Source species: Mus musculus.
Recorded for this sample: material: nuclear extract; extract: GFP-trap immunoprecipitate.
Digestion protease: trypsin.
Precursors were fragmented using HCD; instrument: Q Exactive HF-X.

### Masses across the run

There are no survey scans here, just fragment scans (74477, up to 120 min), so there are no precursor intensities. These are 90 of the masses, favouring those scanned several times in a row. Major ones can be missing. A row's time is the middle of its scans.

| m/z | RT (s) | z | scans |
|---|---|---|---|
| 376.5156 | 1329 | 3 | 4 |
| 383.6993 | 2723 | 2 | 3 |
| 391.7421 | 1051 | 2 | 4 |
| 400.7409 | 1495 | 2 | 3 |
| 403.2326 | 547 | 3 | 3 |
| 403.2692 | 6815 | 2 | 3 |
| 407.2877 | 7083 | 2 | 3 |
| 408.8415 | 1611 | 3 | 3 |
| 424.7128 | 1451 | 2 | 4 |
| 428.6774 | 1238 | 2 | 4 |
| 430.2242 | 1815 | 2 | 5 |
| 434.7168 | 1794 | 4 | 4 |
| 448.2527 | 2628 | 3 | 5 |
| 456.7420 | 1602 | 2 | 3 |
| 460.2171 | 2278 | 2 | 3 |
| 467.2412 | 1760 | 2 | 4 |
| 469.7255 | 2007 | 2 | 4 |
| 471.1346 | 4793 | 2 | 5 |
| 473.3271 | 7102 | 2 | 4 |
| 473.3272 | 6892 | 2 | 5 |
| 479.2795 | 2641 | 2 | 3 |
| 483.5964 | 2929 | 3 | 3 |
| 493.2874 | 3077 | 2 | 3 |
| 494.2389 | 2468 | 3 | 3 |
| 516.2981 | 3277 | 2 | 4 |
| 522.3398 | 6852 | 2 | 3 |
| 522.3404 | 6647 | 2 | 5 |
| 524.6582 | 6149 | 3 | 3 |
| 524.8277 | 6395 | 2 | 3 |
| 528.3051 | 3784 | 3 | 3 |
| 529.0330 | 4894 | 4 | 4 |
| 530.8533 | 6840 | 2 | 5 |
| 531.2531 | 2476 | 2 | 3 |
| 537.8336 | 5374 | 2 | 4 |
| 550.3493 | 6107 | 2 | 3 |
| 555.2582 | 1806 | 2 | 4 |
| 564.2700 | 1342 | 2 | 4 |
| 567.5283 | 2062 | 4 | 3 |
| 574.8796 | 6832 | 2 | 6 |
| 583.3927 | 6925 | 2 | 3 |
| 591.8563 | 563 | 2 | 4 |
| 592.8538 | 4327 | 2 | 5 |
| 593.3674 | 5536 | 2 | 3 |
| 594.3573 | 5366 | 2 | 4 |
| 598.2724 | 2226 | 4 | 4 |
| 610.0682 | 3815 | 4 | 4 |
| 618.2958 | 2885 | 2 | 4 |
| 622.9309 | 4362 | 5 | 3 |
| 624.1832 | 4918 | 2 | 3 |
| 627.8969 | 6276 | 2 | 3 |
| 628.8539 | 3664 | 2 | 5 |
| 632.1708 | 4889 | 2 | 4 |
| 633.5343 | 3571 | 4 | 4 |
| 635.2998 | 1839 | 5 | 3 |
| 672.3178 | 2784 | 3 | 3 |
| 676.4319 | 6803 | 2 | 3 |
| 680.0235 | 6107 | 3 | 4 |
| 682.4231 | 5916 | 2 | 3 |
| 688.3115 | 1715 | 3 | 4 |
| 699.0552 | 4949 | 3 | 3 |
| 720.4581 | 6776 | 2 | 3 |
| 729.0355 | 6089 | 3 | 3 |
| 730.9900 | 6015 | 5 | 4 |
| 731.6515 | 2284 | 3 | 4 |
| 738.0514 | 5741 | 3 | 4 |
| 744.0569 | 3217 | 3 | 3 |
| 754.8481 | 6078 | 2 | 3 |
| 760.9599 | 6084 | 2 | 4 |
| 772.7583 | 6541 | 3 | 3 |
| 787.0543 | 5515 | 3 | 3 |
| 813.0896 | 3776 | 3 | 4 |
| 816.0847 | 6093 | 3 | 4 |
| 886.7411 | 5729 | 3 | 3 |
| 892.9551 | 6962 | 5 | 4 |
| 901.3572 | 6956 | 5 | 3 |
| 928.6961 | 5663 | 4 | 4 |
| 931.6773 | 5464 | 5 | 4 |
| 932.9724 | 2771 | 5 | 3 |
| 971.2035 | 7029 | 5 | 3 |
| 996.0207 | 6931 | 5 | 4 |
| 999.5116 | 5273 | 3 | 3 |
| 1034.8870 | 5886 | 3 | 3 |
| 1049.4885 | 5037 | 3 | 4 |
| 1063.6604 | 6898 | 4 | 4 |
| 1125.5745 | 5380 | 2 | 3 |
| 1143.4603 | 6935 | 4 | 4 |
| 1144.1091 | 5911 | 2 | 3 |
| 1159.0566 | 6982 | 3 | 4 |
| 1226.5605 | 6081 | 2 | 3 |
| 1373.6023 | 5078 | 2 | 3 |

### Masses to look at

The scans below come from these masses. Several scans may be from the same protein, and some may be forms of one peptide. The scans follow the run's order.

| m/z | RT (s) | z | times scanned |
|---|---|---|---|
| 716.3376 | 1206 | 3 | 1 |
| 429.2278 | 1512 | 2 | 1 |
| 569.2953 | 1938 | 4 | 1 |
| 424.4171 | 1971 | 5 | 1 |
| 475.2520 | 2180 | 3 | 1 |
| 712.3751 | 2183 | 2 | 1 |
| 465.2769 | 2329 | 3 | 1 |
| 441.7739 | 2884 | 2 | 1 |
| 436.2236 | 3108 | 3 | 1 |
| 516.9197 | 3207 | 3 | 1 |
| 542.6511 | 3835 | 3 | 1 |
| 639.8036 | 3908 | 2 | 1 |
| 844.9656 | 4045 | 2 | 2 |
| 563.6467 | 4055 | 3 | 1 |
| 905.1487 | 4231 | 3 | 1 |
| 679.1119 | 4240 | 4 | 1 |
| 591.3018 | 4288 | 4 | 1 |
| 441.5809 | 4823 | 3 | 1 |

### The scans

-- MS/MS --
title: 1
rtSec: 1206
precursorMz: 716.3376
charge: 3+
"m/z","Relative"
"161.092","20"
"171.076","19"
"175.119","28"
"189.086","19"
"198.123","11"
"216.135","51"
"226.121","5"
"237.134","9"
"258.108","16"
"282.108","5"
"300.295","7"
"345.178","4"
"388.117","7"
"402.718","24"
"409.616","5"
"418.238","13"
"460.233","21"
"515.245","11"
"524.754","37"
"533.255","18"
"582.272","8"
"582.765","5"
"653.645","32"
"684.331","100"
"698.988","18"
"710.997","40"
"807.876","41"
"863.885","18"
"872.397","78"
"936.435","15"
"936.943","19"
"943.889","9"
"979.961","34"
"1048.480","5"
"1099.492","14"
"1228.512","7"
Ion assignments: 175.119 (y_1 +R); 418.238 (y_4 +AAT); 402.718 (y_7++ +RTE); 460.233 (y_8++ +D); 524.754 (y_9++ +E); 582.272 (y_10++ +D); 807.876 (y_14++); 872.397 (y_15++ +E); 979.961 (y_17++ +SK); 653.645 (y_17+++); 189.086 (b_2 +ST); 533.255 (b_5 +SKE); 1099.492 (b_10); 863.885 (y_15-NH3++); 171.076 (b_2-H2O); 258.108 (b_3-H2O); 515.245 (b_5-H2O); 161.092 (a_2); 198.123 (internal SK-H2O); 216.135 (internal SK); 345.178 (internal SKE)
Assignment: STSKENSHLDEDRTEAATR
Match probability: 0.99
Source protein: Serine-protein kinase ATM (Atm, Q62388)

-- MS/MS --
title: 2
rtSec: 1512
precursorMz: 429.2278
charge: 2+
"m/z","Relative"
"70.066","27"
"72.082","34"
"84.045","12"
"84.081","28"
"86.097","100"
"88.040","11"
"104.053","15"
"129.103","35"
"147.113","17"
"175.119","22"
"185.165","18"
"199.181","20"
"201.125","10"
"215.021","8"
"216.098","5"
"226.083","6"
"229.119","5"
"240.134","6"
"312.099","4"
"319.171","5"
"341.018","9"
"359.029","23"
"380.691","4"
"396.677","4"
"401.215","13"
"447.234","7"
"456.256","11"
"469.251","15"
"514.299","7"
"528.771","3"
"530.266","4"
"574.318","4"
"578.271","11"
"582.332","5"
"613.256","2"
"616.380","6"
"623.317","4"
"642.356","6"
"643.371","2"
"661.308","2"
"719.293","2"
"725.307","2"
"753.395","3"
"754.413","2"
Ion assignments: 175.119 (y_1 +R); 401.215 (y_3 +PE); 514.299 (y_4 +L); 642.356 (y_5 +Q); 216.098 (b_2 +NT); 70.066 (imm P); 84.045 (imm E-H2O); 86.097 (imm L/I)
Assignment: NTQLPER
Match probability: 0.65
Lower-ranked matches: anything else (0.35)
Source protein: Serine-protein kinase ATM (Atm, Q62388), if the peptide is right

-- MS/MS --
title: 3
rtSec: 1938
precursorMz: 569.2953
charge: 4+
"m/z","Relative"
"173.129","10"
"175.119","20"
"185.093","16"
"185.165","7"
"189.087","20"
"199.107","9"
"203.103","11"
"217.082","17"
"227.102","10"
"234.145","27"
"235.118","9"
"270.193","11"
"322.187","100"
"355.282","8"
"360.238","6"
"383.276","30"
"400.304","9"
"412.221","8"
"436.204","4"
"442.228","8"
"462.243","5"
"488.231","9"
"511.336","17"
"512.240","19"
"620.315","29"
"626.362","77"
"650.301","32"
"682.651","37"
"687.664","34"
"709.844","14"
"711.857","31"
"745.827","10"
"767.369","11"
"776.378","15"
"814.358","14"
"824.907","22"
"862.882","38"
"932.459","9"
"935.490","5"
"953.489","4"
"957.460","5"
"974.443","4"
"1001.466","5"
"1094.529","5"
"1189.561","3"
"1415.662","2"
Ion assignments: 234.145 (y_2 +SK); 436.204 (y_4 +SD); 1094.529 (y_9); 711.857 (y_12++ +TVQ); 776.378 (y_13++ +E); 824.907 (y_14++ +P); 270.193 (b_2 +RL); 383.276 (b_3 +I); 511.336 (b_4 +Q); 626.362 (b_5 +D); 767.369 (y_13-H2O++); 935.490 (b_8-H2O); 355.282 (a_3)
Assignment: RLIQDPETVQHLDRHSDSK
Match probability: 0.99
Source protein: Serine-protein kinase ATM (Atm, Q62388)

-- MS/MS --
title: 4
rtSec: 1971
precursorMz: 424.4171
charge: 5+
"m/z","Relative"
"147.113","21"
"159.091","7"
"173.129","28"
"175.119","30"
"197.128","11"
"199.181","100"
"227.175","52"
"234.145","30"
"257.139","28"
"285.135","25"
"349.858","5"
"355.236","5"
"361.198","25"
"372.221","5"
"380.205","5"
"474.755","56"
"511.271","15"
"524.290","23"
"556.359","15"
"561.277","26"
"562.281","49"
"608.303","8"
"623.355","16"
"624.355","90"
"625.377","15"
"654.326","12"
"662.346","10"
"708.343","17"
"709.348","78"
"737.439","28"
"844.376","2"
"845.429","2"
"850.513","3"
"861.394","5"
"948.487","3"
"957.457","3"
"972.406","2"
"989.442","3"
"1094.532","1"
Relative to scan 3, the neutral mass is about 156.10 Da lighter. Recurring here: that scan's y_2 and y_9. Shifted by that mass: scan 3's b_3 to 227.175 (b_2 here), b_4 to 355.236 (b_3 here).
Ion assignments: 147.113 (y_1 +K); 234.145 (y_2 +S); 1094.532 (y_9); 227.175 (b_2 +LI); 355.236 (b_3 +Q); 199.181 (a_2)
Assignment: LIQDPETVQHLDRHSDSK
Match probability: 0.90
Source protein: Serine-protein kinase ATM (Atm, Q62388)

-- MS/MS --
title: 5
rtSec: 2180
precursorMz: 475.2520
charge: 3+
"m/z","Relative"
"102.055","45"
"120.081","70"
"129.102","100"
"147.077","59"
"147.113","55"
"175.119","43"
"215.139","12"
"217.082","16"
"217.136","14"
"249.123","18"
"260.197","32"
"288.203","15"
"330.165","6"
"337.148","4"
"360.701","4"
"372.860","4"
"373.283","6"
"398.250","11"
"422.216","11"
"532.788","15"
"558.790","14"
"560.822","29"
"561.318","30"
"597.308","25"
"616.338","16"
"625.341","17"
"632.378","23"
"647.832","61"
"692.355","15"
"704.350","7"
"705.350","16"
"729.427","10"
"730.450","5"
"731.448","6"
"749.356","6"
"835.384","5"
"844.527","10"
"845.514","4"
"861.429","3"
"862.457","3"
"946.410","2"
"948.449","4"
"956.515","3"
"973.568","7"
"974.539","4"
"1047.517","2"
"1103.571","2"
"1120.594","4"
Ion assignments: 147.113 (y_1 +K); 260.197 (y_2 +L); 373.283 (y_3 +L); 844.527 (y_7); 973.568 (y_8 +E); 560.822 (y_9++ +F); 625.341 (y_10++ +E); 129.102 (y_1-H2O); 616.338 (y_10-H2O++); 147.077 (a_2); 102.055 (imm E); 120.081 (imm F)
Assignment: SSEFENKQTLLK
Match probability: 0.99
Source protein: Serine-protein kinase ATM (Atm, Q62388)

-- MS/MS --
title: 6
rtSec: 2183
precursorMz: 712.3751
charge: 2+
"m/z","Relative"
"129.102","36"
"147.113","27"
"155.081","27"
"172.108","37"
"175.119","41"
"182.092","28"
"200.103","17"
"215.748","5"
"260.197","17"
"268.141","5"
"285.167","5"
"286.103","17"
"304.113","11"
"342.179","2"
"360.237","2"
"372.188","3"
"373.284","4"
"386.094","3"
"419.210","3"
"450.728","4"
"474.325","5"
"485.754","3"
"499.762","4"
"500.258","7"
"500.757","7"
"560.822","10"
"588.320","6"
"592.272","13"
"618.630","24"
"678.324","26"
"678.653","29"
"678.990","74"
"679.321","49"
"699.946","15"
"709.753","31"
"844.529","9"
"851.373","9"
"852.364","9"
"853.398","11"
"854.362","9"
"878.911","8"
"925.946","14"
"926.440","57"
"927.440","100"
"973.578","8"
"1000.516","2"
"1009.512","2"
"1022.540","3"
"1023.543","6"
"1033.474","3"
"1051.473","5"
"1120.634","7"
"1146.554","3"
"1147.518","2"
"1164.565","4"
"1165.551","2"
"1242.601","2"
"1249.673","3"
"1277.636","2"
The same neutral mass as scan 5, in a different charge state and at about the same time. The peaks in common include that scan's y_1, y_2, y_3, y_7, y_8 and y_9++.
Ion assignments: 147.113 (y_1 +K); 260.197 (y_2 +L); 373.284 (y_3 +L); 474.325 (y_4 +T); 844.529 (y_7 +NKQ); 973.578 (y_8 +E); 1120.634 (y_9 +F); 560.822 (y_9++); 1249.673 (y_10 +E); 304.113 (b_3 +SSE); 1051.473 (b_9); 1164.565 (b_10 +L); 1277.636 (b_11 +L); 129.102 (y_1-H2O); 286.103 (b_3-H2O); 1033.474 (b_9-H2O); 1146.554 (b_10-H2O); 1147.518 (b_10-NH3)
Assignment: SSEFENKQTLLK
Match probability: 0.99
Source protein: Serine-protein kinase ATM (Atm, Q62388)

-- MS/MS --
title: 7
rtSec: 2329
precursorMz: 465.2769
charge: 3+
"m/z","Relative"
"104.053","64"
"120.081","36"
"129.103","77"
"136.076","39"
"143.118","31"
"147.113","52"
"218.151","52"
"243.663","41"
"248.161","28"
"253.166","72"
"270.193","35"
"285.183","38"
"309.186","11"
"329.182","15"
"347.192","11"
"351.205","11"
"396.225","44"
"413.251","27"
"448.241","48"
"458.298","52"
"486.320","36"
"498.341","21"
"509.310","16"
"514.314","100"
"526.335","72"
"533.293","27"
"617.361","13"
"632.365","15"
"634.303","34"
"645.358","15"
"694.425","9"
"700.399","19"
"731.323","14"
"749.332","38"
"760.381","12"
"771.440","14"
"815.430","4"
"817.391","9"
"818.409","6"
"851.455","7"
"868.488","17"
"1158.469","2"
Ion assignments: 147.113 (y_1 +K); 248.161 (y_2 +T); 458.298 (y_4 +PI); 700.399 (y_6 +NQ); 771.440 (y_7 +A); 868.488 (y_8 +P); 413.251 (b_4); 526.335 (b_5 +I); 694.425 (b_7 +PA); 129.103 (y_1-H2O); 396.225 (b_4-NH3); 509.310 (b_5-NH3); 498.341 (a_5)
Assignment: KGINIPANQPITK
Match probability: 0.99
Source protein: Serine-protein kinase ATM (Atm, Q62388)

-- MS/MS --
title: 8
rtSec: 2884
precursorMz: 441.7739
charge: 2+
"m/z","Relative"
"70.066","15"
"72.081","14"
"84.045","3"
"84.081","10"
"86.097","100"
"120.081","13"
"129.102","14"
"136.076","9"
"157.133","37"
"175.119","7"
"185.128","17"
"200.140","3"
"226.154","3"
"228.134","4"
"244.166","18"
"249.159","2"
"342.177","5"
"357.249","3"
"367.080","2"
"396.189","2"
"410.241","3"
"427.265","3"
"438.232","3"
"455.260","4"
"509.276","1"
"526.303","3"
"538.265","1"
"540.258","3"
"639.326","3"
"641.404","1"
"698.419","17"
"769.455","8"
Ion assignments: 244.166 (y_2 +PK); 357.249 (y_3 +L); 641.404 (y_6 +GLN); 698.419 (y_7 +G); 769.455 (y_8 +A); 185.128 (b_2 +LA); 526.303 (b_6); 129.102 (y_1-H2O); 226.154 (y_2-H2O); 509.276 (b_6-NH3); 157.133 (a_2); 200.140 (internal LN-CO); 228.134 (internal LN); 342.177 (internal GGLN); 70.066 (imm P); 84.081 (imm K-NH3); 86.097 (imm L/I)
Assignment: LAGGLNLPK
Match probability: 0.99
Source protein: Serine-protein kinase ATM (Atm, Q62388)

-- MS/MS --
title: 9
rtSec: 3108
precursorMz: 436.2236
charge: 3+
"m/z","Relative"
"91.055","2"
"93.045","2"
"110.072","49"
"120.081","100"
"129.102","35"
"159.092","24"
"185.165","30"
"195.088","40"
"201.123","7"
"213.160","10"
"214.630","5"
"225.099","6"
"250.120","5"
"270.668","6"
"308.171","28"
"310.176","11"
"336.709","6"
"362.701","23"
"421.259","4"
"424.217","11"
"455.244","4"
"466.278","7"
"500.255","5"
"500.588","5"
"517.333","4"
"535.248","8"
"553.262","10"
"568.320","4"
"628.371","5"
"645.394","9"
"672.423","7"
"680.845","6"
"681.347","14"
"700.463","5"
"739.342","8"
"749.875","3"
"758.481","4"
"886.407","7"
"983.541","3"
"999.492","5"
Ion assignments: 310.176 (y_2 +YK); 424.217 (y_3 +N); 553.262 (y_4 +E); 739.342 (y_5 +W); 886.407 (y_6 +F); 999.492 (y_7 +I); 500.255 (y_7++); 308.171 (b_3 +IGH); 421.259 (b_4 +I); 568.320 (b_5 +F); 129.102 (y_1-H2O); 535.248 (y_4-H2O); 195.088 (internal GH); 110.072 (imm H); 120.081 (imm F); 159.092 (imm W)
Assignment: IGHIFWENYK
Match probability: 0.99
Source protein: Serine-protein kinase ATM (Atm, Q62388)

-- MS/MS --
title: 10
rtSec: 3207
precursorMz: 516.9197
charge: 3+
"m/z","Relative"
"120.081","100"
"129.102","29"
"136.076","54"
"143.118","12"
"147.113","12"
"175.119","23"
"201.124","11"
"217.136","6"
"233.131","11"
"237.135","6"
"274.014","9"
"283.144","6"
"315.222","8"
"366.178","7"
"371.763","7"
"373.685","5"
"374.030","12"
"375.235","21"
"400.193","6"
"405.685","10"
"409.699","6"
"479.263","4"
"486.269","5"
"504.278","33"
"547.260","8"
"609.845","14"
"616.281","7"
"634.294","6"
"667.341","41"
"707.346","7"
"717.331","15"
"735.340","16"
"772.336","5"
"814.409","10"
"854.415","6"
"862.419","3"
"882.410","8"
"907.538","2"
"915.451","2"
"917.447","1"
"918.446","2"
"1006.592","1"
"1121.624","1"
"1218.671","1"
Ion assignments: 175.119 (y_1 +R); 375.235 (y_3 +SL); 504.278 (y_4 +E); 667.341 (y_5 +Y); 814.409 (y_6 +F); 915.451 (y_7 +T); 400.193 (b_3 +NRE); 547.260 (b_4 +F); 634.294 (b_5 +S); 735.340 (b_6 +T); 882.410 (b_7 +F); 486.269 (y_4-H2O); 616.281 (b_5-H2O); 717.331 (b_6-H2O); 707.346 (a_6); 854.415 (a_7); 201.124 (internal SL); 120.081 (imm F); 136.076 (imm Y)
Assignment: NREFSTFYESLR
Match probability: 0.99
Source protein: Serine-protein kinase ATM (Atm, Q62388)

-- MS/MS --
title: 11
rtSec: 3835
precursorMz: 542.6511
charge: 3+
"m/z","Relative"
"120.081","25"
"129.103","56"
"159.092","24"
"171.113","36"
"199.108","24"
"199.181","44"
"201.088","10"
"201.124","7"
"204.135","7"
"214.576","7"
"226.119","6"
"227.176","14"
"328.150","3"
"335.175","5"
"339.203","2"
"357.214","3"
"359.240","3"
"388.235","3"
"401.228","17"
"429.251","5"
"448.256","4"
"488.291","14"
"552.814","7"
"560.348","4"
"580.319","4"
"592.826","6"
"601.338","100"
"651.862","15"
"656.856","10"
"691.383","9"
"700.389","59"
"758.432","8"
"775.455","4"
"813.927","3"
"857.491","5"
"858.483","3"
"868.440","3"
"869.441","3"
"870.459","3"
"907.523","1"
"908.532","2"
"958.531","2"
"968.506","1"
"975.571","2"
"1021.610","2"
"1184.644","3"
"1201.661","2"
Ion assignments: 775.455 (y_6); 388.235 (y_6++); 975.571 (y_8 +TV); 488.291 (y_8++); 552.814 (y_9++ +E); 1201.661 (y_10 +P); 601.338 (y_10++); 651.862 (y_11++ +T); 700.389 (y_12++ +P); 227.176 (b_2 +IL); 758.432 (y_6-NH3); 857.491 (y_7-NH3); 429.251 (y_7-NH3++); 1184.644 (y_10-NH3); 592.826 (y_10-NH3++); 691.383 (y_12-H2O++); 199.181 (a_2); 171.113 (internal PT-CO); 199.108 (internal PT); 201.124 (internal TV); 328.150 (internal TPE); 401.228 (internal PFR); 120.081 (imm F)
Assignment: ILPTPETVPFRLSR
Match probability: 0.90
Source protein: Serine-protein kinase ATM (Atm, Q62388)

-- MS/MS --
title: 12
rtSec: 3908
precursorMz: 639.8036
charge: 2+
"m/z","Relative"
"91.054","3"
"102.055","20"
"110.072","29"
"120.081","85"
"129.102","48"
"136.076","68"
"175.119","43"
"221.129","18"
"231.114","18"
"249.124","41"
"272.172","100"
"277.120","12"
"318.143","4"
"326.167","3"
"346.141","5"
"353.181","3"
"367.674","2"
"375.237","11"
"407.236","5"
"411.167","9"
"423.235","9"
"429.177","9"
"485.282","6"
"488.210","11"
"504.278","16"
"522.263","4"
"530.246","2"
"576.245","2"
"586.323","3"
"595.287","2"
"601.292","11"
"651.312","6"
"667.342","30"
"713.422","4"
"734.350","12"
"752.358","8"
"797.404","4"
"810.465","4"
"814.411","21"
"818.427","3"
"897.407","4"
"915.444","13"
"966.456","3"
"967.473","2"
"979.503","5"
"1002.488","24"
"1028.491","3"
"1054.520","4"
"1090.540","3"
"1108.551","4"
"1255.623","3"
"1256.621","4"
Against scan 10, the neutral mass is about 270.14 Da lighter. Shared peaks include that scan's y_1, y_3, y_4, y_5 and y_6. Moved by the same mass: that scan's b_4 to 277.120 (b_2 here).
Ion assignments: 175.119 (y_1 +R); 375.237 (y_3 +SL); 504.278 (y_4 +E); 667.342 (y_5 +Y); 814.411 (y_6 +F); 1002.488 (y_8 +ST); 277.120 (b_2 +EF); 346.141 (b_3-H2O); 102.055 (a_1); 249.124 (a_2); 120.081 (imm F); 136.076 (imm Y)
Assignment: EFSTFYESLR
Match probability: 0.99
Source protein: Serine-protein kinase ATM (Atm, Q62388)

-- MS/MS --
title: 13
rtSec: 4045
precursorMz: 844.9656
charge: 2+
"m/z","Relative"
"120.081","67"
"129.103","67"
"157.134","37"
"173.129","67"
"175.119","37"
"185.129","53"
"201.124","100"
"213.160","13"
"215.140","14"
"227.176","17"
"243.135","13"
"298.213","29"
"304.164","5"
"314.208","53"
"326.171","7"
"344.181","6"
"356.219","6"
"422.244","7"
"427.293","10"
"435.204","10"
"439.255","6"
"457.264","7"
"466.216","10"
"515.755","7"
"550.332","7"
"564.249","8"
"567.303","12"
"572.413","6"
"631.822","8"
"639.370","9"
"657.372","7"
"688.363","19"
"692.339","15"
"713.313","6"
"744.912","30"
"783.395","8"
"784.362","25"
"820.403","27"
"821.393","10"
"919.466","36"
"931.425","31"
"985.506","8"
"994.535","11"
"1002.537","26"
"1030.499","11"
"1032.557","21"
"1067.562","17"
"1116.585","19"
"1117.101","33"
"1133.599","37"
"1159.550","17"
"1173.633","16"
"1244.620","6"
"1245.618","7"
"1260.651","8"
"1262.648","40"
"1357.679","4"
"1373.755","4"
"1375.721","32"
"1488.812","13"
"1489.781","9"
Ion assignments: 175.119 (y_1 +R); 304.164 (y_2 +E); 435.204 (y_3 +M); 564.249 (y_4 +E); 692.339 (y_5 +K); 820.403 (y_6 +Q); 919.466 (y_7 +V); 1032.557 (y_8 +L); 1133.599 (y_9 +T); 567.303 (y_9++); 1262.648 (y_10 +E); 631.822 (y_10++); 1375.721 (y_11 +L); 688.363 (y_11++); 1488.812 (y_12 +I); 744.912 (y_12++); 201.124 (b_2 +TV); 314.208 (b_3 +I); 427.293 (b_4 +L); 657.372 (b_6 +ET); 1116.585 (y_9-NH3); 1244.620 (y_10-H2O); 1245.618 (y_10-NH3); 639.370 (b_6-H2O); 173.129 (a_2); 213.160 (internal VI); 215.140 (internal TL); 227.176 (internal IL); 243.135 (internal LE); 326.171 (internal LET-H2O); 344.181 (internal LET); 356.219 (internal ILE); 457.264 (internal ILET)
Assignment: TVILETLVQKEMER
Match probability: 0.99
Source protein: Serine-protein kinase ATM (Atm, Q62388)

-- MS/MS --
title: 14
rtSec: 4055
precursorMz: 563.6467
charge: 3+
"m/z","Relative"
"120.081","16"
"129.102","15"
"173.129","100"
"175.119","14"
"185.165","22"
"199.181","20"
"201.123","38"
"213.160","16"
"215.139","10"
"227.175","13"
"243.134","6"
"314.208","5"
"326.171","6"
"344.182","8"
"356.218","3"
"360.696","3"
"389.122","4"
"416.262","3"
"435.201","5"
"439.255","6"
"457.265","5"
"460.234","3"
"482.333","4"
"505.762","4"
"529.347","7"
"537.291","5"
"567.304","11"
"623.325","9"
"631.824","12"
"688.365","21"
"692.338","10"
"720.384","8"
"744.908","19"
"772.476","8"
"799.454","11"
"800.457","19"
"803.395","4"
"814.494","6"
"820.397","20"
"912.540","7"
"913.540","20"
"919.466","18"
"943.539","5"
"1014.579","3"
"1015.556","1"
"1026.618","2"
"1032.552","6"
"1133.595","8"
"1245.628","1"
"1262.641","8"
Same neutral mass as scan 13, in a different charge state and at about the same time. The peaks in common include that scan's y_7, y_8, y_9, y_9++, y_10, y_10++, y_11++ and y_12++.
Ion assignments: 175.119 (y_1 +R); 435.201 (y_3 +ME); 692.338 (y_5 +KE); 820.397 (y_6 +Q); 919.466 (y_7 +V); 460.234 (y_7++); 1032.552 (y_8 +L); 1133.595 (y_9 +T); 567.304 (y_9++); 1262.641 (y_10 +E); 631.824 (y_10++); 688.365 (y_11++ +L); 744.908 (y_12++ +I); 201.123 (b_2 +TV); 314.208 (b_3 +I); 173.129 (a_2); 185.165 (internal VI-CO); 199.181 (internal IL-CO); 213.160 (internal VI); 215.139 (internal TL); 227.175 (internal IL); 243.134 (internal LE); 326.171 (internal LET-H2O); 344.182 (internal LET); 356.218 (internal ILE); 457.265 (internal ILET)
Assignment: TVILETLVQKEMER
Match probability: 0.99
Source protein: Serine-protein kinase ATM (Atm, Q62388)

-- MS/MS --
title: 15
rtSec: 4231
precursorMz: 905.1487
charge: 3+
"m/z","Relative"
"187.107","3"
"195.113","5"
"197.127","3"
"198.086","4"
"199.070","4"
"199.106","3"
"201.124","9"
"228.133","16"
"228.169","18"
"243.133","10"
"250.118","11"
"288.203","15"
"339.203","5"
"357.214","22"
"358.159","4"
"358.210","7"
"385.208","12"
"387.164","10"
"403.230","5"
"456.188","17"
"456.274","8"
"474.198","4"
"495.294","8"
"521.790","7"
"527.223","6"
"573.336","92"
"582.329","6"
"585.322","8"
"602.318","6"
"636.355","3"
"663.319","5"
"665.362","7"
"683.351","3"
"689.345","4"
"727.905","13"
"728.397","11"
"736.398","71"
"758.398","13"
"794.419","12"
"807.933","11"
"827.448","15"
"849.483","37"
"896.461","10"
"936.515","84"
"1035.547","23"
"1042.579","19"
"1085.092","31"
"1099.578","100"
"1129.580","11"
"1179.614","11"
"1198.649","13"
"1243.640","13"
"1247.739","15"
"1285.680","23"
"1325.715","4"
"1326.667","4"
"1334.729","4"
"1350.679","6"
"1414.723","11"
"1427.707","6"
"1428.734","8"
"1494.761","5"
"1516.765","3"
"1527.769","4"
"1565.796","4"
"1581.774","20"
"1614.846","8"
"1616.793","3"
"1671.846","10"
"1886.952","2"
Ion assignments: 573.336 (y_5); 736.398 (y_6 +Y); 849.483 (y_7 +L); 936.515 (y_8 +S); 1198.649 (y_10 +VY); 1285.680 (y_11 +S); 1414.723 (y_12 +E); 1671.846 (y_15 +GSL); 1129.580 (y_20++); 1243.640 (y_22++ +EV); 228.169 (b_2 +VK); 357.214 (b_3 +E); 456.274 (b_4 +V); 585.322 (b_5 +E); 827.448 (b_7 +EL); 1042.579 (b_9 +SK); 521.790 (b_9++); 1428.734 (b_13); 758.398 (b_14++ +S); 1614.846 (b_15 +V); 807.933 (b_15++); 358.210 (y_3-NH3); 339.203 (b_3-H2O); 896.461 (b_8-H2O); 187.107 (internal SV); 199.106 (internal PT); 201.124 (internal LS); 243.133 (internal EL); 358.159 (internal EVE)
Assignment: VKEVEELSKGSLESVYSLYPTLSR
Match probability: 0.98
Source protein: Serine-protein kinase ATM (Atm, Q62388)

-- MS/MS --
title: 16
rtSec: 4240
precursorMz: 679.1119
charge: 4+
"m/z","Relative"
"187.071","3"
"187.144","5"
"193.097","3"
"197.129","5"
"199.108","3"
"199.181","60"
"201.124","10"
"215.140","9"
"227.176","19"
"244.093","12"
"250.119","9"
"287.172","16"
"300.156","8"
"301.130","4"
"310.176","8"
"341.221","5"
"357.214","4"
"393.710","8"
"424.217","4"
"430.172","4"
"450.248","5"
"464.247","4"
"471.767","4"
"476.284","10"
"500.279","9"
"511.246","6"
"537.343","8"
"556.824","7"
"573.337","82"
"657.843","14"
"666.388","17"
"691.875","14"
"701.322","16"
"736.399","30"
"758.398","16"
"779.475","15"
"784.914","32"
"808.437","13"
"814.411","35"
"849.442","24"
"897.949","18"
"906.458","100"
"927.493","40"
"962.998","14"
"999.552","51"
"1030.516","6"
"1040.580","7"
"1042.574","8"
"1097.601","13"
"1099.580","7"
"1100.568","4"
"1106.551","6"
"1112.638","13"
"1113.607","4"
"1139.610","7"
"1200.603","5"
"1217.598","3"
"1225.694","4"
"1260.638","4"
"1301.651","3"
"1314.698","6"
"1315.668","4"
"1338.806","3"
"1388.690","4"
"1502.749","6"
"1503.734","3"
Same neutral mass as scan 15, at another charge and at about the same time. The peaks in common include that scan's b_3, b_9, b_14++, y_5 and y_6.
Ion assignments: 476.284 (y_4); 573.337 (y_5 +P); 287.172 (y_5++); 736.399 (y_6 +Y); 357.214 (b_3 +VKE); 1042.574 (b_9); 758.398 (b_14++)
Assignment: VKEVEELSKGSLESVYSLYPTLSR
Match probability: 0.90
Source protein: Serine-protein kinase ATM (Atm, Q62388)

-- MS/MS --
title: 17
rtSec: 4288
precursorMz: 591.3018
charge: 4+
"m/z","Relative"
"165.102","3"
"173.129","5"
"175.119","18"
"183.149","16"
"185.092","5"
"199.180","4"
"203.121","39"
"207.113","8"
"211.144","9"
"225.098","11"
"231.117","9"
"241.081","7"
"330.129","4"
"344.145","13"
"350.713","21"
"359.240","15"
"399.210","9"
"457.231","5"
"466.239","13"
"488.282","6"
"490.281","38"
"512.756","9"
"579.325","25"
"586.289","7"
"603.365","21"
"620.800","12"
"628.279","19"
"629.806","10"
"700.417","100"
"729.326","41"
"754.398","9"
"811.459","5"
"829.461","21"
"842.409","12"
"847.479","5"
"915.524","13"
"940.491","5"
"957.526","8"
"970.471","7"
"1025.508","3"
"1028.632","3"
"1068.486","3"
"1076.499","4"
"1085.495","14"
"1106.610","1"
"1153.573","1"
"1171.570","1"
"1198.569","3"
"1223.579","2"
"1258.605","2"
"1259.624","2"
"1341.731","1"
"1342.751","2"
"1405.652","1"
Ion assignments: 175.119 (y_1 +R); 359.240 (y_3 +AL); 490.281 (y_4 +M); 603.365 (y_5 +L); 700.417 (y_6 +P); 350.713 (y_6++); 829.461 (y_7 +E); 957.526 (y_8 +Q); 225.098 (b_2 +HS); 466.239 (b_4 +QL); 579.325 (b_5 +L); 512.756 (b_9++); 1171.570 (b_10 +F); 586.289 (b_10++); 1258.605 (b_11 +S); 629.806 (b_11++); 940.491 (y_8-NH3); 1153.573 (b_10-H2O); 620.800 (b_11-H2O++); 183.149 (internal PL-CO); 211.144 (internal PL)
Assignment: HSQLLKDSDFSFQEPLMALR
Match probability: 0.99
Source protein: Serine-protein kinase ATM (Atm, Q62388)

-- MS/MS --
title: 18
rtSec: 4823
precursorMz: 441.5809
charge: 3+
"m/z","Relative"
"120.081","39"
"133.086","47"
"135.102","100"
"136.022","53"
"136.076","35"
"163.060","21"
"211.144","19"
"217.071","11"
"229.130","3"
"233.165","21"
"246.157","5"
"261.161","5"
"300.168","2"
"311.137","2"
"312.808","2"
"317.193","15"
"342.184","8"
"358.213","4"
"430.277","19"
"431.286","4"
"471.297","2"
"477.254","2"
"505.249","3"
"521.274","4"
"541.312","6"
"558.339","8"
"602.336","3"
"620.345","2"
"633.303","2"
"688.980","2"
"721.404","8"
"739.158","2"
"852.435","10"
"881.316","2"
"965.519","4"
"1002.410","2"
Ion assignments: 246.157 (y_2 +AR); 317.193 (y_3 +A); 430.277 (y_4 +L); 558.339 (y_5 +Q); 721.404 (y_6 +Y); 852.435 (y_7 +M); 965.519 (y_8 +L); 261.161 (b_2 +FL); 358.213 (b_3 +P); 471.297 (b_4 +L); 602.336 (b_5 +M); 229.130 (y_2-NH3); 300.168 (y_3-NH3); 541.312 (y_5-NH3); 233.165 (a_2); 342.184 (internal PLM); 505.249 (internal PLMY); 633.303 (internal PLMYQ); 120.081 (imm F); 136.076 (imm Y)
Assignment: FLPLMYQLAAR
Match probability: 0.99
Source protein: Serine-protein kinase ATM (Atm, Q62388)

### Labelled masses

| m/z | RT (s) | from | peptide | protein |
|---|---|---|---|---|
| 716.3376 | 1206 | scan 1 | STSKENSHLDEDRTEAATR | Atm |
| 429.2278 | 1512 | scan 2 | NTQLPER (uncertain) | Atm, if the peptide is right |
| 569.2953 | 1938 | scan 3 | RLIQDPETVQHLDRHSDSK | Atm |
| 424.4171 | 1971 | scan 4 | LIQDPETVQHLDRHSDSK | Atm |
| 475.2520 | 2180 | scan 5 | SSEFENKQTLLK | Atm |
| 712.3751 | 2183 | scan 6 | SSEFENKQTLLK | Atm |
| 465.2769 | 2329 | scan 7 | KGINIPANQPITK | Atm |
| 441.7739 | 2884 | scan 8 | LAGGLNLPK | Atm |
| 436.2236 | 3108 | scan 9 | IGHIFWENYK | Atm |
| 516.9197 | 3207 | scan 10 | NREFSTFYESLR | Atm |
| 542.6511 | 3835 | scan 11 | ILPTPETVPFRLSR | Atm |
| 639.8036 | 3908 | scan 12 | EFSTFYESLR | Atm |
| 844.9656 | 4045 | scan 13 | TVILETLVQKEMER | Atm |
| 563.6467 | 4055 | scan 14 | TVILETLVQKEMER | Atm |
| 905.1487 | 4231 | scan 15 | VKEVEELSKGSLESVYSLYPTLSR | Atm |
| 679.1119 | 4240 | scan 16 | VKEVEELSKGSLESVYSLYPTLSR | Atm |
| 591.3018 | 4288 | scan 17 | HSQLLKDSDFSFQEPLMALR | Atm |
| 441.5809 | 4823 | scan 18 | FLPLMYQLAAR | Atm |

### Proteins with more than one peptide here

- Scans 1, 3, 4, 5, 6, 7, 8, 9, 10, 11, 12, 13, 14, 15, 16, 17 and 18: 14 peptides of Serine-protein kinase ATM (Atm, Q62388). These scans cover residues 32-50, 1751-1760, 2143-2154, 2161-2184, 2217-2250, 2417-2428, 2526-2536, 2596-2614, 2653-2665, 2702-2710 and 2909-2922 of its 3066 residues. Scan 2 may belong here too.